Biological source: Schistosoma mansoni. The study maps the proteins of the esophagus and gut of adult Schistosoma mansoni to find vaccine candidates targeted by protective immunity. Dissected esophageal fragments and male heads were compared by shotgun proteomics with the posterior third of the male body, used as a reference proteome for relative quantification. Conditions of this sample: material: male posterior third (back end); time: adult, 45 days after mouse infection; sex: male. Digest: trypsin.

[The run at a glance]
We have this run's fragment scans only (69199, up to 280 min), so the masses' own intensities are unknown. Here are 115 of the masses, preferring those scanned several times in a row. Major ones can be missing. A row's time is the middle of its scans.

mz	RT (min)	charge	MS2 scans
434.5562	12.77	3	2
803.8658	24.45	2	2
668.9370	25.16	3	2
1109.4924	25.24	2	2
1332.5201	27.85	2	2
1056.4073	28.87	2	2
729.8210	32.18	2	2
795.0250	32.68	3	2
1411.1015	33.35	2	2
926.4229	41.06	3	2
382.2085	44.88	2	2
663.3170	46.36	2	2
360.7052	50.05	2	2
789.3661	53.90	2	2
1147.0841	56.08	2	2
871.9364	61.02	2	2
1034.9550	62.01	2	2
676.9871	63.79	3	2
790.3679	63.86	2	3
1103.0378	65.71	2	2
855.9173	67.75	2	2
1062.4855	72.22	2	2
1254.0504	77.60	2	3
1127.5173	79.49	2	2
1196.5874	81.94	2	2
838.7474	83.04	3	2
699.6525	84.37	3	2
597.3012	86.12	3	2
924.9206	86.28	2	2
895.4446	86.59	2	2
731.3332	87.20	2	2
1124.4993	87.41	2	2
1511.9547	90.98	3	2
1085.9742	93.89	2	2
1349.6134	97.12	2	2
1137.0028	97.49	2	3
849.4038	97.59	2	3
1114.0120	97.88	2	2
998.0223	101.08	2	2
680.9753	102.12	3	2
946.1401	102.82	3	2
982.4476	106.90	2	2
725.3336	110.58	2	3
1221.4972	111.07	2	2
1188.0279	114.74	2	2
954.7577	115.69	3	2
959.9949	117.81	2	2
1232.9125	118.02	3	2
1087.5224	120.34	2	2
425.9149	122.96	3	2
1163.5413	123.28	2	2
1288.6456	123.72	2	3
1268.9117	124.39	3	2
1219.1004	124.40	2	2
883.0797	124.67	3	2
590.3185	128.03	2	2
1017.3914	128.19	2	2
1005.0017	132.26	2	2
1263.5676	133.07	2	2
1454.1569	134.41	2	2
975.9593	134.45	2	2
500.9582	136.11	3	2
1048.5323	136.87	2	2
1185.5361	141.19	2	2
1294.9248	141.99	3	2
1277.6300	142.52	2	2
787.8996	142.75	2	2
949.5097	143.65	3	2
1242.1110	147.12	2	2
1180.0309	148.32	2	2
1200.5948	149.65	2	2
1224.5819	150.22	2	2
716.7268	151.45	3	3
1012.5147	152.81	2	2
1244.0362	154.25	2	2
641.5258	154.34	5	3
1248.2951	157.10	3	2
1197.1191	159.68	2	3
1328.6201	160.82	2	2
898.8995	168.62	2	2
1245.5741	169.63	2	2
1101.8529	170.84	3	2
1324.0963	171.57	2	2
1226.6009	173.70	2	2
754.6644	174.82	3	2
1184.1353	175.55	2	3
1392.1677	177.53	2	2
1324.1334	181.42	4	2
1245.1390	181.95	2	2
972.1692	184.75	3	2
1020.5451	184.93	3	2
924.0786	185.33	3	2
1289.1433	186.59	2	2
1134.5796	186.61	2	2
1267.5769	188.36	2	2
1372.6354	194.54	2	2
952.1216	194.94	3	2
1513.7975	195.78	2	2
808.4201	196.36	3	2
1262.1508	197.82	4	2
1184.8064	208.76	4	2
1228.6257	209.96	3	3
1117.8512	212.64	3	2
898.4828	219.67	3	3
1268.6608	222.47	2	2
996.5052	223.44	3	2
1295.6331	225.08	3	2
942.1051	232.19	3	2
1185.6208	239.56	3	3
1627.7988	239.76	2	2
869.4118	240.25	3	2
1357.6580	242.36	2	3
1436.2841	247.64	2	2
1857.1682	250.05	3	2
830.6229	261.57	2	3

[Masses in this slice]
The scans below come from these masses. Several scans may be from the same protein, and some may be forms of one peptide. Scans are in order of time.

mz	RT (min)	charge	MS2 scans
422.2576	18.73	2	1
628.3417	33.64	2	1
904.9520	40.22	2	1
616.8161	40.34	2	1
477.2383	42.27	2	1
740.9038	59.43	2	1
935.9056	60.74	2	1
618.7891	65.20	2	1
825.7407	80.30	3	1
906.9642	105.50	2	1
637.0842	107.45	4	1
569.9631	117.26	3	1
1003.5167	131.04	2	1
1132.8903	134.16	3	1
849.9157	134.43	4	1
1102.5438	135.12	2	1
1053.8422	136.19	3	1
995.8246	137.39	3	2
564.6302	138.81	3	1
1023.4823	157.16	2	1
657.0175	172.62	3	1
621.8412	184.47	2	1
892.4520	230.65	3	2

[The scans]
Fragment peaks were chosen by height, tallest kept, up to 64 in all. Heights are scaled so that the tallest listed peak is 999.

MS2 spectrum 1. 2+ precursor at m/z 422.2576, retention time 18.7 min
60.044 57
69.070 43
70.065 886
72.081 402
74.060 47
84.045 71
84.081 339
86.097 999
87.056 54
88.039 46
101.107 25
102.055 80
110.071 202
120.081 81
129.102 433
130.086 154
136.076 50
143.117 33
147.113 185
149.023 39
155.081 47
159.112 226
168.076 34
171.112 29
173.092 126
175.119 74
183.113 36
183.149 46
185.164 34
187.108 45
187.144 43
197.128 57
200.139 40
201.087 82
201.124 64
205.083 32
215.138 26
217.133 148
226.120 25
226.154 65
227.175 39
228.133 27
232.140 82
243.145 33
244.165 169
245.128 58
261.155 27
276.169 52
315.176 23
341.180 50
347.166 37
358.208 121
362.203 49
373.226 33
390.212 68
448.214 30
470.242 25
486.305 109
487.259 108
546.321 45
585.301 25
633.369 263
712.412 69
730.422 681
Best candidate: IPFKNPK, 0.99
Protein: Serpin, putative (A0A3Q0KGR1)
Fragment matches: y1 +K (147.113), y2 +P (244.165), y5 +FKN (633.369), y6 +P (730.422), b3 +IPF (358.208), b4 +K (486.305), y1-H2O (129.102), y1-NH3 (130.086), y2-H2O (226.154), y3-NH3 (341.180), a2 (183.149), internal PF-CO (217.133), internal KN (243.145), internal PF (245.128), internal FK (276.169), internal FKN (390.212), Imm-P (70.065), Imm-K-NH3 (84.081), Imm-L/I (86.097), Imm-N (87.056), Imm-K (101.107), Imm-F (120.081)

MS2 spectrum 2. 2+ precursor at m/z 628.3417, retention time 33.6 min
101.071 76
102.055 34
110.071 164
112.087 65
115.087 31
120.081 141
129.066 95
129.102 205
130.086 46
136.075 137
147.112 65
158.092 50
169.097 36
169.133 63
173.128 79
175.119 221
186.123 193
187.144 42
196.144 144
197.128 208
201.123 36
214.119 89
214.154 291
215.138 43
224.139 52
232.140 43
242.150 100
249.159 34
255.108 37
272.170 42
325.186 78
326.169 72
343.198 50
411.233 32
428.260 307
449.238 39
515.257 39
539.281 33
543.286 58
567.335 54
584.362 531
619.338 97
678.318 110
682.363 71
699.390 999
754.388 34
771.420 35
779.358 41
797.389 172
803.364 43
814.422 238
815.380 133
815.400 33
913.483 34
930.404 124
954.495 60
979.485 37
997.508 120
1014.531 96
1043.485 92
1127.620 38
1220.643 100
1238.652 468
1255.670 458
Best candidate: QITVN(+0.98)DRPVGR, 0.99
Protein: Thioredoxin peroxidase (TPx-2, Q9Y0D3)
Fragment matches: y1 +R (175.119), y2 +G (232.140), y4 +PV (428.260), y5 +R (584.362), y6 +D (699.390), y7 +N(+0.98) (814.422), y8 +V (913.483), y9 +T (1014.531), y10 +I (1127.620), b2 +QI (242.150), b3 +T (343.198), y1-NH3 (158.092), y4-NH3 (411.233), y5-NH3 (567.335), y6-NH3 (682.363), y7-NH3 (797.389), y9-NH3 (997.508), b2-H2O (224.139), b3-H2O (325.186), b3-NH3 (326.169), b5-H2O (539.281), a1 (101.071), a2 (214.154), precursor-H2O++ (619.338), precursor (1255.670), internal PV-CO (169.133), internal TV-CO (173.128), internal IT-CO (187.144), internal PV (197.128), internal TV (201.123), internal IT (215.138), Imm-R-NH3 (112.087)

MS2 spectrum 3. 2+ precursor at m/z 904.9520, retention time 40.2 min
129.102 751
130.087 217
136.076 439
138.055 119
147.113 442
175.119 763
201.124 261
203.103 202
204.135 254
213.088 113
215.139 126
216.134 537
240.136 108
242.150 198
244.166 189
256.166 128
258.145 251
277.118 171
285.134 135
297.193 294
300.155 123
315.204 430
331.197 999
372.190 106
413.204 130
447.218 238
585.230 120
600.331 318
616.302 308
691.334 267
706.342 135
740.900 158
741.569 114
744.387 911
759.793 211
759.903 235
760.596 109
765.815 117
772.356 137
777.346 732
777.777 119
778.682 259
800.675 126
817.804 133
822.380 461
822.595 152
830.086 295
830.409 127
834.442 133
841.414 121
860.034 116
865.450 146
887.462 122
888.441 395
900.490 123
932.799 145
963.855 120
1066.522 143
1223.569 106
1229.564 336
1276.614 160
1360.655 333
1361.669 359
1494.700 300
Best candidate: SKVPSSASSAYPTVDGQK, 0.90
Protein: PH domain-containing protein (G4VRK9)
Fragment matches: y1 +K (147.113), y4 +DGQ (447.218), y15 (1494.700), b2 +SK (216.134), b3 +V (315.204), b8 (744.387), y1-H2O (129.102), y1-NH3 (130.087), y2-NH3 (258.145), b3-H2O (297.193), internal PTVD (413.204), Imm-Y (136.076)

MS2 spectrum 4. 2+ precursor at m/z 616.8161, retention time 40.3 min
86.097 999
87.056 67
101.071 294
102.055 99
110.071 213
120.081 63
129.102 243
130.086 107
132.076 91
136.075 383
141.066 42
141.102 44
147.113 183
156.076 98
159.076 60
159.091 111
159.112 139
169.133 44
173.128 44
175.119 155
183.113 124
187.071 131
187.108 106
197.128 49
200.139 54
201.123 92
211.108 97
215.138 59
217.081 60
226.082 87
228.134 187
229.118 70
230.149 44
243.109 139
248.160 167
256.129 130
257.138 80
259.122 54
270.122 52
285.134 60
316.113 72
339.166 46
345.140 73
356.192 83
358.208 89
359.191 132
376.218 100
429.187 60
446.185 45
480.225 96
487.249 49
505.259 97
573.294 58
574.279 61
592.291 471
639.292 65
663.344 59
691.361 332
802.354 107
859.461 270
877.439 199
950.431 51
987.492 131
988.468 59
Best candidate: INQWVSEQTK, 0.99
Protein: Serpin, putative (A0A3Q0KGR1)
Fragment matches: y1 +K (147.113), y2 +T (248.160), y3 +Q (376.218), y4 +E (505.259), y5 +S (592.291), y6 +V (691.361), y7 +W (877.439), b2 +IN (228.134), b3 +Q (356.192), y1-H2O (129.102), y1-NH3 (130.086), y2-H2O (230.149), y3-H2O (358.208), y3-NH3 (359.191), y4-H2O (487.249), y5-H2O (574.279), y8-H2O (987.492), y8-NH3 (988.468), b2-NH3 (211.108), b3-NH3 (339.166), a2 (200.139), internal VS-CO (159.112), internal VS (187.108), internal SE (217.081), internal NQ (243.109), internal SEQ (345.140), internal NQW (429.187), internal SEQT (446.185), Imm-L/I (86.097), Imm-N (87.056), Imm-Q (101.071), Imm-E (102.055), Imm-W (159.091)

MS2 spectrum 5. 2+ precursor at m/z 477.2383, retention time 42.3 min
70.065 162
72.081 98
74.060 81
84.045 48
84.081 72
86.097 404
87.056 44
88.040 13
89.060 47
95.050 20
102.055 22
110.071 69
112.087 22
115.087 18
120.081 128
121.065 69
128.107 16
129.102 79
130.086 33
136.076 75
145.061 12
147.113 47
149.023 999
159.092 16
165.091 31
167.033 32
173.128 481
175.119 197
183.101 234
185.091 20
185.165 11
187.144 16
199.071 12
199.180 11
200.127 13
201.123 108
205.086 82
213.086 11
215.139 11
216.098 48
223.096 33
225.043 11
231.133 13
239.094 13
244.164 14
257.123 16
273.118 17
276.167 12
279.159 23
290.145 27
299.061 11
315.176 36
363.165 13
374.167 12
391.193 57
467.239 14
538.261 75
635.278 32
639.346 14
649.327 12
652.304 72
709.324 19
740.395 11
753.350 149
Best candidate: SLTNFTDR, 0.99
Protein: Serpin, putative (A0A3Q0KGR1)
Fragment matches: y1 +R (175.119), y2 +D (290.145), y3 +T (391.193), y4 +F (538.261), y5 +N (652.304), y6 +T (753.350), b2 +SL (201.123), y2-NH3 (273.118), y3-NH3 (374.167), y5-NH3 (635.278), a2 (173.128), internal TNF (363.165), Imm-T (74.060), Imm-L/I (86.097), Imm-N (87.056), Imm-D (88.040), Imm-R-NH3 (112.087), Imm-F (120.081)

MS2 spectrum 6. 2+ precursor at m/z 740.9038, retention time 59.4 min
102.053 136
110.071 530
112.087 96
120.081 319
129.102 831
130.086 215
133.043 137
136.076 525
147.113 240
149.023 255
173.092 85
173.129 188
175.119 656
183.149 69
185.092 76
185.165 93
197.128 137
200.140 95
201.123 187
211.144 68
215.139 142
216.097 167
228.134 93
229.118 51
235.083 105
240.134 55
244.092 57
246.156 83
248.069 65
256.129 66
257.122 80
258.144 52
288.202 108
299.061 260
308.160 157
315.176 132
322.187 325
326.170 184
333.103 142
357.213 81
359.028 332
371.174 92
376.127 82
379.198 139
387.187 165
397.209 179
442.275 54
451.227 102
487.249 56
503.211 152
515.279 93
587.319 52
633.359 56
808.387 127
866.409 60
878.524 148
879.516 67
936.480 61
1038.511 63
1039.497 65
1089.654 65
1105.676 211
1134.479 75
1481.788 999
Best candidate: TNC(+57.02)PLPTVRPGLR, 0.90
Protein: PH domain-containing protein (G4VRK9)
Fragment matches: y1 +R (175.119), y2 +L (288.202), y4 +PG (442.275), y10 (1105.676), y11++ +C(+57.02) (633.359), b2 +TN (216.097), b3 +C(+57.02) (376.127), y8-NH3 (878.524), b8-NH3 (866.409), Imm-R-NH3 (112.087), Imm-C(cam) (133.043)

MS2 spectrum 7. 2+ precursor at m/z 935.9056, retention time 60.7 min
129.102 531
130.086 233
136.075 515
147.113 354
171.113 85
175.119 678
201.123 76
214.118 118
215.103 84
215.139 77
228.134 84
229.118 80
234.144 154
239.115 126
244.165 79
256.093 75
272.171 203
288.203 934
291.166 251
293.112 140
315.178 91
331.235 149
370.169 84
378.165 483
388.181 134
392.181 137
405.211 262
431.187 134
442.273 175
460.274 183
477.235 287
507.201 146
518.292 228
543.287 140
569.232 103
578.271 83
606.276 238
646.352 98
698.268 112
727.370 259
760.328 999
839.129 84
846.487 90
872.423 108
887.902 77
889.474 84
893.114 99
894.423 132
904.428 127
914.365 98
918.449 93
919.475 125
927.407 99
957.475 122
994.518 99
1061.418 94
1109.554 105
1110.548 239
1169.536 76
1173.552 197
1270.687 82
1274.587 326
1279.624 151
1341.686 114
Best candidate: EDNTHTSEFYELNGSK, 0.99
Protein: Serpin, putative (A0A3Q0KGR1)
Fragment matches: y1 +K (147.113), y2 +S (234.144), y3 +G (291.166), y4 +N (405.211), y5 +L (518.292), y8 +FYE (957.475), y10 +SE (1173.552), y11 +T (1274.587), b6 (698.268), b9 +SEF (1061.418), y1-H2O (129.102), y1-NH3 (130.086), y4-NH3 (388.181), y10-H2O++ (578.271), precursor-NH3++ (927.407), Imm-Y (136.075)

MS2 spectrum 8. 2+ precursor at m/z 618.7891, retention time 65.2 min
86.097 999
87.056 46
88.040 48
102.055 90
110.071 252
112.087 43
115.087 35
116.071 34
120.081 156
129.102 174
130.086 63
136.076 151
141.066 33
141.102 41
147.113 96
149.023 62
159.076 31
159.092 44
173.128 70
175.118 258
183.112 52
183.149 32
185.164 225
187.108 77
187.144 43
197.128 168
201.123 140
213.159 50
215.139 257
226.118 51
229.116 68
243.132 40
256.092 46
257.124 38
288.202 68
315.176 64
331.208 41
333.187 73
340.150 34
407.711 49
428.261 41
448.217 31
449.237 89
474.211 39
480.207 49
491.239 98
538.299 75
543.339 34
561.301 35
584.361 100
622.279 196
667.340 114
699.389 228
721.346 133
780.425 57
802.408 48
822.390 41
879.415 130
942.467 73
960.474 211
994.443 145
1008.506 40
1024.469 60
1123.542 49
Best candidate: ELDGTVMC(+57.02)GVR, 0.99
Protein: Arginine/serine-rich splicing factor, putative (G4LWC0)
Fragment matches: y1 +R (175.118), y3 +GV (331.208), y4 +C(+57.02) (491.239), y5 +M (622.279), y6 +V (721.346), y7 +T (822.390), y8 +G (879.415), y9 +D (994.443), b2 +EL (243.132), y4-NH3 (474.211), b3-H2O (340.150), a1 (102.055), a2 (215.139), Imm-L/I (86.097), Imm-D (88.040), Imm-R-NH3 (112.087)
Probably mixed in: IDNNLETVYR/2 at m/z 618.81, with b2 (229.116), y4 (538.299), y5 (667.340), y6 (780.425), y8 (1008.506), y9 (1123.542)

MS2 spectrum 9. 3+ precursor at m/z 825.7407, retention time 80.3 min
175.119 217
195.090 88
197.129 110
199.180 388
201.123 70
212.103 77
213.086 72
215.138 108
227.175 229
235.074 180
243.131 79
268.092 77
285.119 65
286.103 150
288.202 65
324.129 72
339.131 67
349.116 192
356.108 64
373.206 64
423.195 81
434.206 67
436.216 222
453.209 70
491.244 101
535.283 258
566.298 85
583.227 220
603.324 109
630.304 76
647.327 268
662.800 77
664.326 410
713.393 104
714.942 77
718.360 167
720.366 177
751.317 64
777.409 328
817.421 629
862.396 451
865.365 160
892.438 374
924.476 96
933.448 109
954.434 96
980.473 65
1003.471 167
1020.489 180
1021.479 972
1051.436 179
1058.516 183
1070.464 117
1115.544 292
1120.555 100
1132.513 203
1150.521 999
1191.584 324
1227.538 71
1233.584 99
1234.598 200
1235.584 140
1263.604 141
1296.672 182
Best candidate: HGEVC(+57.02)PANWKPNSATIKPDPVAS, 0.90
Protein: Thioredoxin peroxidase (TPx-2, Q9Y0D3)
Fragment matches: y4 (373.206), y7 +KPD (713.393), y13 (1296.672), b2 +HG (195.090), b3 +E (324.129), b4 +V (423.195), b4++ (212.103), b5 +C(+57.02) (583.227), b7 +PA (751.317), b8 +N (865.365), b9 +W (1051.436)

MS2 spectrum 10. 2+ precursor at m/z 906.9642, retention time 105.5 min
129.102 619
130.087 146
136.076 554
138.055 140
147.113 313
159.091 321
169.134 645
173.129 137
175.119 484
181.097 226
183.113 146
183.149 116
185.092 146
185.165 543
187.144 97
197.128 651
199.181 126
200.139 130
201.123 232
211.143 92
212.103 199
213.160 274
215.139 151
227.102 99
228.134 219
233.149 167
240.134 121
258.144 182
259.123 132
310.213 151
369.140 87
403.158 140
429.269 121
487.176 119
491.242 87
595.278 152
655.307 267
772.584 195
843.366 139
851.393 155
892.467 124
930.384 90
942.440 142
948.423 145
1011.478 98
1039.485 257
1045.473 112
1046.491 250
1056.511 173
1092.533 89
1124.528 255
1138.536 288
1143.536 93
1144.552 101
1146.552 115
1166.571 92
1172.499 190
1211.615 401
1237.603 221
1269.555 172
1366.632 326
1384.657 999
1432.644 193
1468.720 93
Best candidate: IVDDSTVSHTSLEPVIT, 0.60 or anything else, 0.40
Protein: Lysosomal dipeptide transporter MFSD1 (A0A3Q0KKK1), if the peptide is right
Fragment matches: y2 +IT (233.149), y4 +PV (429.269), b2 +IV (213.160), b13 (1384.657), y2-H2O (215.139), b11-H2O (1124.528), b12-H2O (1237.603), b13-H2O (1366.632), a2 (185.165), internal PVI (310.213)

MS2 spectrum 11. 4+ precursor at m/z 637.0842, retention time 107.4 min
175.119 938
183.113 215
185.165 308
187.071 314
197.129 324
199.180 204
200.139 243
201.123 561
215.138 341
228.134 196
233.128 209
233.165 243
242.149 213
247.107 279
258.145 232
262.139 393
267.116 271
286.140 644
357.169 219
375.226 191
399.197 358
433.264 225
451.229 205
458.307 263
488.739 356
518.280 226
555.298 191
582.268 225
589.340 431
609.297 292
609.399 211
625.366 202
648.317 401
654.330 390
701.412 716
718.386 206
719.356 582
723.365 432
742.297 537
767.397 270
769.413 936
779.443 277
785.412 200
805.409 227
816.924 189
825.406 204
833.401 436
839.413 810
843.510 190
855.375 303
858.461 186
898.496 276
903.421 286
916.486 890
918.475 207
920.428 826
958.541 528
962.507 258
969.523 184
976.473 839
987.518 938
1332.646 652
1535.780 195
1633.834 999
Best candidate: no confident match

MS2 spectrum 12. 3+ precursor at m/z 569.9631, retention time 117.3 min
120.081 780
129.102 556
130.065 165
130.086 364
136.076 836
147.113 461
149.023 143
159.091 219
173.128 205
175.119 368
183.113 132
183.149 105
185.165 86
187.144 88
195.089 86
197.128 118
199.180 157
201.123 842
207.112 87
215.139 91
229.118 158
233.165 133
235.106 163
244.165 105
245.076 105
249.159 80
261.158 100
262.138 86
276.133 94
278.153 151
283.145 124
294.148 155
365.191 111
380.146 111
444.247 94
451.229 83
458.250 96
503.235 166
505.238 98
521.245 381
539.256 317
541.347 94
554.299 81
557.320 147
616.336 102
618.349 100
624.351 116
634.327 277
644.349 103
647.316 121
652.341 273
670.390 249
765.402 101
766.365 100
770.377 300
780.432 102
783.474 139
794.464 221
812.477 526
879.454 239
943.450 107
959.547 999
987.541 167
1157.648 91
Best candidate: HGGISSILSSSFQIM(+15.99)K, 0.90
Protein: Serpin, putative (A0A3Q0KGR1)
Fragment matches: y1 +K (147.113), y2 +M(+15.99) (294.148), y8 (943.450), b2 +HG (195.089), b4 +GI (365.191), b6 +SS (539.256), b7 +I (652.341), y1-H2O (129.102), y1-NH3 (130.086), y8-CH4SO (879.454), b6-H2O (521.245), b7-H2O (634.327), Imm-F (120.081)

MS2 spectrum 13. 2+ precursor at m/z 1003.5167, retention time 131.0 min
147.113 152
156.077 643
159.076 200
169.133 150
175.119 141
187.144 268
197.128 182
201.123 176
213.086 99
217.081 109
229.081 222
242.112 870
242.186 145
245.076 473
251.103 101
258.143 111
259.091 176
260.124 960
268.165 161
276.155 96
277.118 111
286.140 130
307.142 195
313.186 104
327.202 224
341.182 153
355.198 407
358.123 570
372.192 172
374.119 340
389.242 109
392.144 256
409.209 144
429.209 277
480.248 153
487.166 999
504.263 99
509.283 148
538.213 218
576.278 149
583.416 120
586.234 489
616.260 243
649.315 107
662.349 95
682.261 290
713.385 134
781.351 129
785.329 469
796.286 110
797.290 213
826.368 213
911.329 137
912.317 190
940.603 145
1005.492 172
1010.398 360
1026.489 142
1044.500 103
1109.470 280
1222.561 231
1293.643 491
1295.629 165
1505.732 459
Best candidate: SATIKPDPVASLSYFSSVH, 0.99
Protein: Thioredoxin peroxidase (TPx-2, Q9Y0D3)
Fragment matches: y1 +H (156.077), y4 +SSV (429.209), y5 +F (576.278), y7 +SY (826.368), y9 +SL (1026.489), y12 +PVA (1293.643), y14 +PD (1505.732), b2 +SA (159.076), b3 +T (260.124), b7 (713.385), b3-H2O (242.112), b4-H2O (355.198), internal VAS (258.143), internal PVA (268.165), internal KPD (341.182), internal PDPV (409.209), internal PDPVA (480.248)

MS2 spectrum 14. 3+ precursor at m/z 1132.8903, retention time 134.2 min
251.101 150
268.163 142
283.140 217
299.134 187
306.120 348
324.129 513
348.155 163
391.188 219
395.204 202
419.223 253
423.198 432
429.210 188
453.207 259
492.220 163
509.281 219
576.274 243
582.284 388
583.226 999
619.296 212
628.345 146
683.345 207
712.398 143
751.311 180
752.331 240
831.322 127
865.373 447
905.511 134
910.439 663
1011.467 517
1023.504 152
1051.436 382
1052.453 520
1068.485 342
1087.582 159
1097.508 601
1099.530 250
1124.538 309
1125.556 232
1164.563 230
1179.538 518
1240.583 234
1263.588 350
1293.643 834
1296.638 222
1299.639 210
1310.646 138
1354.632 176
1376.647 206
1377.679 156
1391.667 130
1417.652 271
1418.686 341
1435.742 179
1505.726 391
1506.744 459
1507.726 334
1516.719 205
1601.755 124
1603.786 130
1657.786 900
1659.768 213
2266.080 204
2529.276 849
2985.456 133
Best candidate: HGEVC(+57.02)PANWKPNSATIKPDPVASLSYFSSVH at M+1, 0.85 or anything else, 0.15
Protein: Thioredoxin peroxidase (TPx-2, Q9Y0D3)
Fragment matches: y4 (429.210), y5 +F (576.274), y10 (1097.508), y12 +PV (1293.643), y14 +PD (1505.726), b3 +HGE (324.129), b4 +V (423.198), b5 +C(+57.02) (583.226), b7 +PA (751.311), b8 +N (865.373), b9 +W (1051.436), b10 +K (1179.538), b3-H2O (306.120), a4 (395.204), internal PVA (268.163), internal PAN (283.140), internal PNS (299.134)

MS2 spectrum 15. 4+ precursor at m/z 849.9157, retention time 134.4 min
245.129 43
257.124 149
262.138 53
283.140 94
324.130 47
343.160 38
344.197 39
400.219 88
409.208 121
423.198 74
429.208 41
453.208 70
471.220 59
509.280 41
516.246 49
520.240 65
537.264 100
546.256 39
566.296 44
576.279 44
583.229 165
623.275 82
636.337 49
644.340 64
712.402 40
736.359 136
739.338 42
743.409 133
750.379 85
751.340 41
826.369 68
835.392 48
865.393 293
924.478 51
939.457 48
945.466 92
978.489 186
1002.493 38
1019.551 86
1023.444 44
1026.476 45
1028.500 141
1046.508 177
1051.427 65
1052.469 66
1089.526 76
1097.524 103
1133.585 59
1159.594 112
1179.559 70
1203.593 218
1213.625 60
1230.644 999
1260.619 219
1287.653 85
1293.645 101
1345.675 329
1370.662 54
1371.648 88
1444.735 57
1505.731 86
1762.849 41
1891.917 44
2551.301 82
Best candidate: HGEVC(+57.02)PANWKPNSATIKPDPVASLSYFSSVH at M+1, 0.75 or HGEVC(+57.02)PANWKPN(+0.98)SATIKPDPVASLSYFSSVH, 0.10 or anything else, 0.15
A deamidated peptide is hard to tell from a heavier isotope of the unmodified one.
Protein: Thioredoxin peroxidase (TPx-2, Q9Y0D3)
Fragment matches (first sequence): y4 (429.208), y5 +F (576.279), y6 +Y (739.338), y7 +S (826.369), y8 +L (939.457), y9 +S (1026.476), y10 +A (1097.524), y12 +PV (1293.645), y14 +PD (1505.731), y17++ +TIK (924.478), b3 +HGE (324.130), b4 +V (423.198), b5 +C(+57.02) (583.229), b9 (1051.427), b16 (1762.849), a9 (1023.444)

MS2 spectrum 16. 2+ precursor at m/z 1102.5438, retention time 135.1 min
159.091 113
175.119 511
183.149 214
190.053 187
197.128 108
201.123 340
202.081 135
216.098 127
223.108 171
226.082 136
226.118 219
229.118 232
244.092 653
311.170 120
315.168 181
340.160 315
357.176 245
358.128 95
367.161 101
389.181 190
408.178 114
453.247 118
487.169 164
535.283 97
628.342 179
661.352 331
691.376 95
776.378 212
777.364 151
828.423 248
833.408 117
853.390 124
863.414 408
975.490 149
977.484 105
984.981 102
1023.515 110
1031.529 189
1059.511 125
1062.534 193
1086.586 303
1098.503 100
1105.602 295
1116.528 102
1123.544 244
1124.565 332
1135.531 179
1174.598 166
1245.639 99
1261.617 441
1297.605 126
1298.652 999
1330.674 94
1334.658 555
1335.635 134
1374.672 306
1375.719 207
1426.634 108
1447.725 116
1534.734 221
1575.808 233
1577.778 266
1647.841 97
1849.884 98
Best candidate: no confident match

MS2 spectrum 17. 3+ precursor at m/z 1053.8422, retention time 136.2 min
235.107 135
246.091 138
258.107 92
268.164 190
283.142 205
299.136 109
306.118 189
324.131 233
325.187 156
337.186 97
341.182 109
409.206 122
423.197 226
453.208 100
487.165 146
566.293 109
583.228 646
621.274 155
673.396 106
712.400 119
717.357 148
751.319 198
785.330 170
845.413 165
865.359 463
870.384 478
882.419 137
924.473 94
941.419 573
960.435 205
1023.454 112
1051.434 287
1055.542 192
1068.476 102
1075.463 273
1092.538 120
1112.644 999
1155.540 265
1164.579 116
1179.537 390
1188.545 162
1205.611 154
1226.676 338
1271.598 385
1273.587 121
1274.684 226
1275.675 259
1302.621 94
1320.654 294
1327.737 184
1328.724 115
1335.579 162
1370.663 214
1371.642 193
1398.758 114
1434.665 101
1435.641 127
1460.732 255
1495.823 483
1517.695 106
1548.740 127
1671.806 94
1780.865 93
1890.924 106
Relative to scan 9, the neutral mass is about 684.30 Da heavier. Recurring here: scan 9's b3, b4, b5, b7, b8 and b9.
Best candidate: HGEVC(+57.02)PANWKPNSATIKPDPVASLSYFSS, 0.90
Protein: Thioredoxin peroxidase (TPx-2, Q9Y0D3)
Fragment matches: b3 +HGE (324.131), b4 +V (423.197), b5 +C(+57.02) (583.228), b7 +PA (751.319), b8 +N (865.359), b9 +W (1051.434), b10 +K (1179.537), b17 (1890.924), b3-H2O (306.118), b25-NH3++ (1320.654), internal PVA (268.164), internal PAN (283.142), internal PNS (299.136), internal KPD (341.182), internal PDPV (409.206)

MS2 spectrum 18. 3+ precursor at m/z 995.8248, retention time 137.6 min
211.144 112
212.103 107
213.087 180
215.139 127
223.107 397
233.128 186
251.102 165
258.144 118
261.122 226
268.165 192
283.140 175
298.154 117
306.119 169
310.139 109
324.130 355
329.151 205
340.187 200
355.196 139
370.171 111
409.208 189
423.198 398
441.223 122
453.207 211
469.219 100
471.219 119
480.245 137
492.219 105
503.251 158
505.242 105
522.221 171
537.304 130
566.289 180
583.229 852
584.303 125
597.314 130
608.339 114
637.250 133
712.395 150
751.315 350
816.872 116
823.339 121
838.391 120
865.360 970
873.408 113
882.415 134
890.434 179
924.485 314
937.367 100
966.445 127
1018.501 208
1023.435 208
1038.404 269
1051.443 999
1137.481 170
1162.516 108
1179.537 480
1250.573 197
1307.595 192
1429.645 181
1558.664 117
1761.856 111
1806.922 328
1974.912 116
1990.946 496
Against scan 17, this peptide measures about 174.05 Da lighter. The peaks in common include that scan's b3, b4, b5, b7, b8, b9 and b10.
Best candidate: HGEVC(+57.02)PANWKPNSATIKPDPVASLSYF, 0.90
Protein: Thioredoxin peroxidase (TPx-2, Q9Y0D3)
Fragment matches: y2 +YF (329.151), y17 (1806.922), b3 +HGE (324.130), b4 +V (423.198), b4++ (212.103), b5 +C(+57.02) (583.229), b7 +PA (751.315), b8 +N (865.360), b9 +W (1051.443), b10 +K (1179.537), b3-H2O (306.119), b10-NH3 (1162.516), b15-NH3++ (816.872), b16-NH3++ (873.408), internal PD (213.087), internal TI (215.139), internal SY-CO (223.107), internal SY (251.102), internal VAS (258.144), internal PVA (268.165), internal PAN (283.140), internal PDP (310.139), internal PVAS (355.196), internal PNSA (370.171), internal PDPV (409.208), internal PANW (469.219), internal PNSAT (471.219), internal PDPVA (480.245), internal PNSATI (584.303), internal PANWK (597.314)

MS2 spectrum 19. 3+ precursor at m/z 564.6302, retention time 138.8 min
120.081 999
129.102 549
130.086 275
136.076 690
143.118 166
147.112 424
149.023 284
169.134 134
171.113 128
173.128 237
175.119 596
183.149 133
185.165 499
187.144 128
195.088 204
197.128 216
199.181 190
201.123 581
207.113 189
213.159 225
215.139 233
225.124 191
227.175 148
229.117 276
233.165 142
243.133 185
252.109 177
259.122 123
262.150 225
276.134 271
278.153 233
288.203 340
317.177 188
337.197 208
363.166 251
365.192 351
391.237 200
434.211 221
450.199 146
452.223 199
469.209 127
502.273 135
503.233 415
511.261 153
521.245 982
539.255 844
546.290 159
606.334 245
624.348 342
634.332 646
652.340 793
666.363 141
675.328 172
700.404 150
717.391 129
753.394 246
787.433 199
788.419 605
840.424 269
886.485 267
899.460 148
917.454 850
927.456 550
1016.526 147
Against scan 12, the neutral mass is about 16.00 Da lighter. The peaks in common include scan 12's b2, b4, b6, b7 and y1. Shifted by that mass: scan 12's y2 to 278.153, y8 to 927.456.
Best candidate: HGGISSILSSSFQIMK, 0.99
Protein: Serpin, putative (A0A3Q0KGR1)
Fragment matches: y1 +K (147.112), y2 +M (278.153), y3 +I (391.237), y5 +FQ (666.363), y6 +S (753.394), y7 +S (840.424), y8 +S (927.456), b2 +HG (195.088), b3 +G (252.109), b4 +I (365.192), b5 +S (452.223), b6 +S (539.255), b7 +I (652.340), y1-H2O (129.102), y1-NH3 (130.086), y4-NH3 (502.273), b5-H2O (434.211), b6-H2O (521.245), b7-H2O (634.332), a4 (337.197), a6 (511.261), a7 (624.348), internal SFQ (363.166), internal SSFQ (450.199), Imm-F (120.081)

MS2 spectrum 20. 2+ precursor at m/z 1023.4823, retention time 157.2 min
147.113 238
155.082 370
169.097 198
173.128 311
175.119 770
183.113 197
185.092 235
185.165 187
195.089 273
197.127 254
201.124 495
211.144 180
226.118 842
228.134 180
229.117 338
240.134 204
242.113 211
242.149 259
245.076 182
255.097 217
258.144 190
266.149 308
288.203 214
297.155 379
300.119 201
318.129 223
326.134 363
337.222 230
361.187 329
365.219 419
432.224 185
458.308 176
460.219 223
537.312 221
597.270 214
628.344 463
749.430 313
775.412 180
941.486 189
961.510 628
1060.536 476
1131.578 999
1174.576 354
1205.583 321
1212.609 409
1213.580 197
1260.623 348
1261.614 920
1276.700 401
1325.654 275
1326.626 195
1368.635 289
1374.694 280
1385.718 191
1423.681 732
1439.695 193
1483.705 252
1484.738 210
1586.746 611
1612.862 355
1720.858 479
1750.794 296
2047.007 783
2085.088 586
Best candidate: APGAYYYEAAC(+57.02)LEEGLIR, 0.99
Protein: Putative 4.1 G protein (A0A3Q0KRX1)
Fragment matches: y1 +R (175.119), y2 +I (288.203), y4 +GL (458.308), y9 (1060.536), y10 +A (1131.578), y11 +E (1260.623), y12 +Y (1423.681), y13 +Y (1586.746), b2 +AP (169.097), b3 +G (226.118), b4 +A (297.155), b5 +Y (460.219), a5 (432.224)

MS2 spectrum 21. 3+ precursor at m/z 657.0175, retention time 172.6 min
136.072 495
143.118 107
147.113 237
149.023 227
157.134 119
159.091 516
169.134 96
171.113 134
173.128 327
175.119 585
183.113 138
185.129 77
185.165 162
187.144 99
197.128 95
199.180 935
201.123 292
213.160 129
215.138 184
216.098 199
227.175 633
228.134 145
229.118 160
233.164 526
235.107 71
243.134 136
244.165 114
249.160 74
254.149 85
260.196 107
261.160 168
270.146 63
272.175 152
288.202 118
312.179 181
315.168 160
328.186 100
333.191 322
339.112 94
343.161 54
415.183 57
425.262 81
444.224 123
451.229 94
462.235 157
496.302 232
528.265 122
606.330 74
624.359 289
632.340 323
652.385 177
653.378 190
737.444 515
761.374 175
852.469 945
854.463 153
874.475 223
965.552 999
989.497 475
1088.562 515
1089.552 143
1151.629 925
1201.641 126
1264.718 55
Best candidate: IFNTNNLWIDLQALHR at M+1, 0.90
Protein: UTP--glucose-1-phosphate uridylyltransferase (A0A3Q0KM39)
Fragment matches: y1 +R (175.119), y2 +H (312.179), y3 +L (425.262), y4 +A (496.302), y5 +Q (624.359), y6 +L (737.444), y7 +D (852.469), y8 +I (965.552), y9 +W (1151.629), y10 +L (1264.718), y14++ (854.463), b2 +IF (261.160), a2 (233.164), Imm-W (159.091)

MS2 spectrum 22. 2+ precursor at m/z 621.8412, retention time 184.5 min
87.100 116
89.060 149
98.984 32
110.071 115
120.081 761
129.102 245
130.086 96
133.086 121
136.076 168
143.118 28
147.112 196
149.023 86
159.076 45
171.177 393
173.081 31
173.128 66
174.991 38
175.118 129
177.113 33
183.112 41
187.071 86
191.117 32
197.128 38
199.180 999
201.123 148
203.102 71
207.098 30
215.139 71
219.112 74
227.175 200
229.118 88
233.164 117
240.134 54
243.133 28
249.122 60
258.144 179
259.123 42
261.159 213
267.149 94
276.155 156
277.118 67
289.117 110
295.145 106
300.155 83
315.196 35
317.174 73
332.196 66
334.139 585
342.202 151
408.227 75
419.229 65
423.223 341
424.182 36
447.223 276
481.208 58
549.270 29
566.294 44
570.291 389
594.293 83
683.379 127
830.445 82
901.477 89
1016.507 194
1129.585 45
Best candidate: LLDAFIFFEK, 0.99
Protein: Thioredoxin peroxidase (TPx-2, Q9Y0D3)
Fragment matches: y1 +K (147.112), y2 +E (276.155), y3 +F (423.223), y4 +F (570.291), y5 +I (683.379), y6 +F (830.445), y7 +A (901.477), y8 +D (1016.507), y9 +L (1129.585), b2 +LL (227.175), b3 +D (342.202), y1-H2O (129.102), y1-NH3 (130.086), y2-H2O (258.144), a2 (199.180), internal DA-CO (159.076), internal DA (187.071), internal AF-CO (191.117), internal LD-CO (201.123), internal AF (219.112), internal LD (229.118), internal FI-CO (233.164), internal FE-CO (249.122), internal FI (261.159), internal FF-CO (267.149), internal FE (277.118), internal FF (295.145), internal LDA (300.155), internal AFI (332.196), internal DAF (334.139), internal FIF (408.227), internal FFE (424.182), internal LDAF (447.223), Imm-F (120.081)

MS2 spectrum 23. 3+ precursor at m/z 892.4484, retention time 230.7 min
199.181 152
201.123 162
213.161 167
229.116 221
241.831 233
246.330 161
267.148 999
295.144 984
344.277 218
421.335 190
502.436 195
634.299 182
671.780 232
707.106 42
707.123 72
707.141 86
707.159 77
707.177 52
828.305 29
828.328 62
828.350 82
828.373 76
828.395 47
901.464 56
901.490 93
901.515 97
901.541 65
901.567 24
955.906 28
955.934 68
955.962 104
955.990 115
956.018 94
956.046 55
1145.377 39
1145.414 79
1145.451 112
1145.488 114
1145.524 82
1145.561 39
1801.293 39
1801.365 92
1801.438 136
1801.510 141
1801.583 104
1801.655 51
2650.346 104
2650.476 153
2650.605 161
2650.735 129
Best candidate: not identified

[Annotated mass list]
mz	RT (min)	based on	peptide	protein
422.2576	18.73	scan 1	IPFKNPK	Serpin, putative (A0A3Q0KGR1)
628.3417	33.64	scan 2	QITVN(+0.98)DRPVGR	TPx-2
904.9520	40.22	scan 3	SKVPSSASSAYPTVDGQK	PH domain-containing protein (G4VRK9)
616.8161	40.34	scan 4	INQWVSEQTK	Serpin, putative (A0A3Q0KGR1)
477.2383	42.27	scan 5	SLTNFTDR	Serpin, putative (A0A3Q0KGR1)
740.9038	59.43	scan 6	TNC(+57.02)PLPTVRPGLR	PH domain-containing protein (G4VRK9)
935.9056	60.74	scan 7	EDNTHTSEFYELNGSK	Serpin, putative (A0A3Q0KGR1)
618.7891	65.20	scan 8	ELDGTVMC(+57.02)GVR	Arginine/serine-rich splicing factor, putative (G4LWC0)
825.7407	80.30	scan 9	HGEVC(+57.02)PANWKPNSATIKPDPVAS	TPx-2
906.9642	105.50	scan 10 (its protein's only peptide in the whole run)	IVDDSTVSHTSLEPVIT (uncertain)	Lysosomal dipeptide transporter MFSD1 (A0A3Q0KKK1), if the peptide is right (rests on one peptide)
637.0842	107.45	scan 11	unknown	-
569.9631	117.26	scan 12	HGGISSILSSSFQIM(+15.99)K	Serpin, putative (A0A3Q0KGR1)
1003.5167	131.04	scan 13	SATIKPDPVASLSYFSSVH	TPx-2
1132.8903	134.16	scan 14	HGEVC(+57.02)PANWKPNSATIKPDPVASLSYFSSVH at M+1	TPx-2
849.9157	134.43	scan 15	HGEVC(+57.02)PANWKPNSATIKPDPVASLSYFSSVH at M+1 (uncertain)	TPx-2
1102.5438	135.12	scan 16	unknown	-
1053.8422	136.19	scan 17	HGEVC(+57.02)PANWKPNSATIKPDPVASLSYFSS	TPx-2
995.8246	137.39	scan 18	HGEVC(+57.02)PANWKPNSATIKPDPVASLSYF	TPx-2
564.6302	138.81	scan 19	HGGISSILSSSFQIMK	Serpin, putative (A0A3Q0KGR1)
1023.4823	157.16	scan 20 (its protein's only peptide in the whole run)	APGAYYYEAAC(+57.02)LEEGLIR	Putative 4.1 G protein (A0A3Q0KRX1) (rests on one peptide)
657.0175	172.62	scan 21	IFNTNNLWIDLQALHR at M+1	UTP--glucose-1-phosphate uridylyltransferase (A0A3Q0KM39)
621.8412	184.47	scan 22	LLDAFIFFEK	TPx-2
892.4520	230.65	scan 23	unknown	-

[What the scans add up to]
- Scans 1, 4, 5, 7, 12 and 19: 5 peptides of Serpin, putative (A0A3Q0KGR1). These scans cover residues 6-13, 136-145, 181-196, 223-229 and 253-268 of its 387 residues.
- Scans 2, 9, 13, 14, 15, 17, 18 and 22: 7 peptides of Thioredoxin peroxidase (TPx-2, Q9Y0D3). These scans cover residues 136-146 and 154-194 of its 194 residues.
- Scans 3 and 6: 2 peptides of PH domain-containing protein (G4VRK9). These scans cover residues 170-182 and 200-217 of its 854 residues.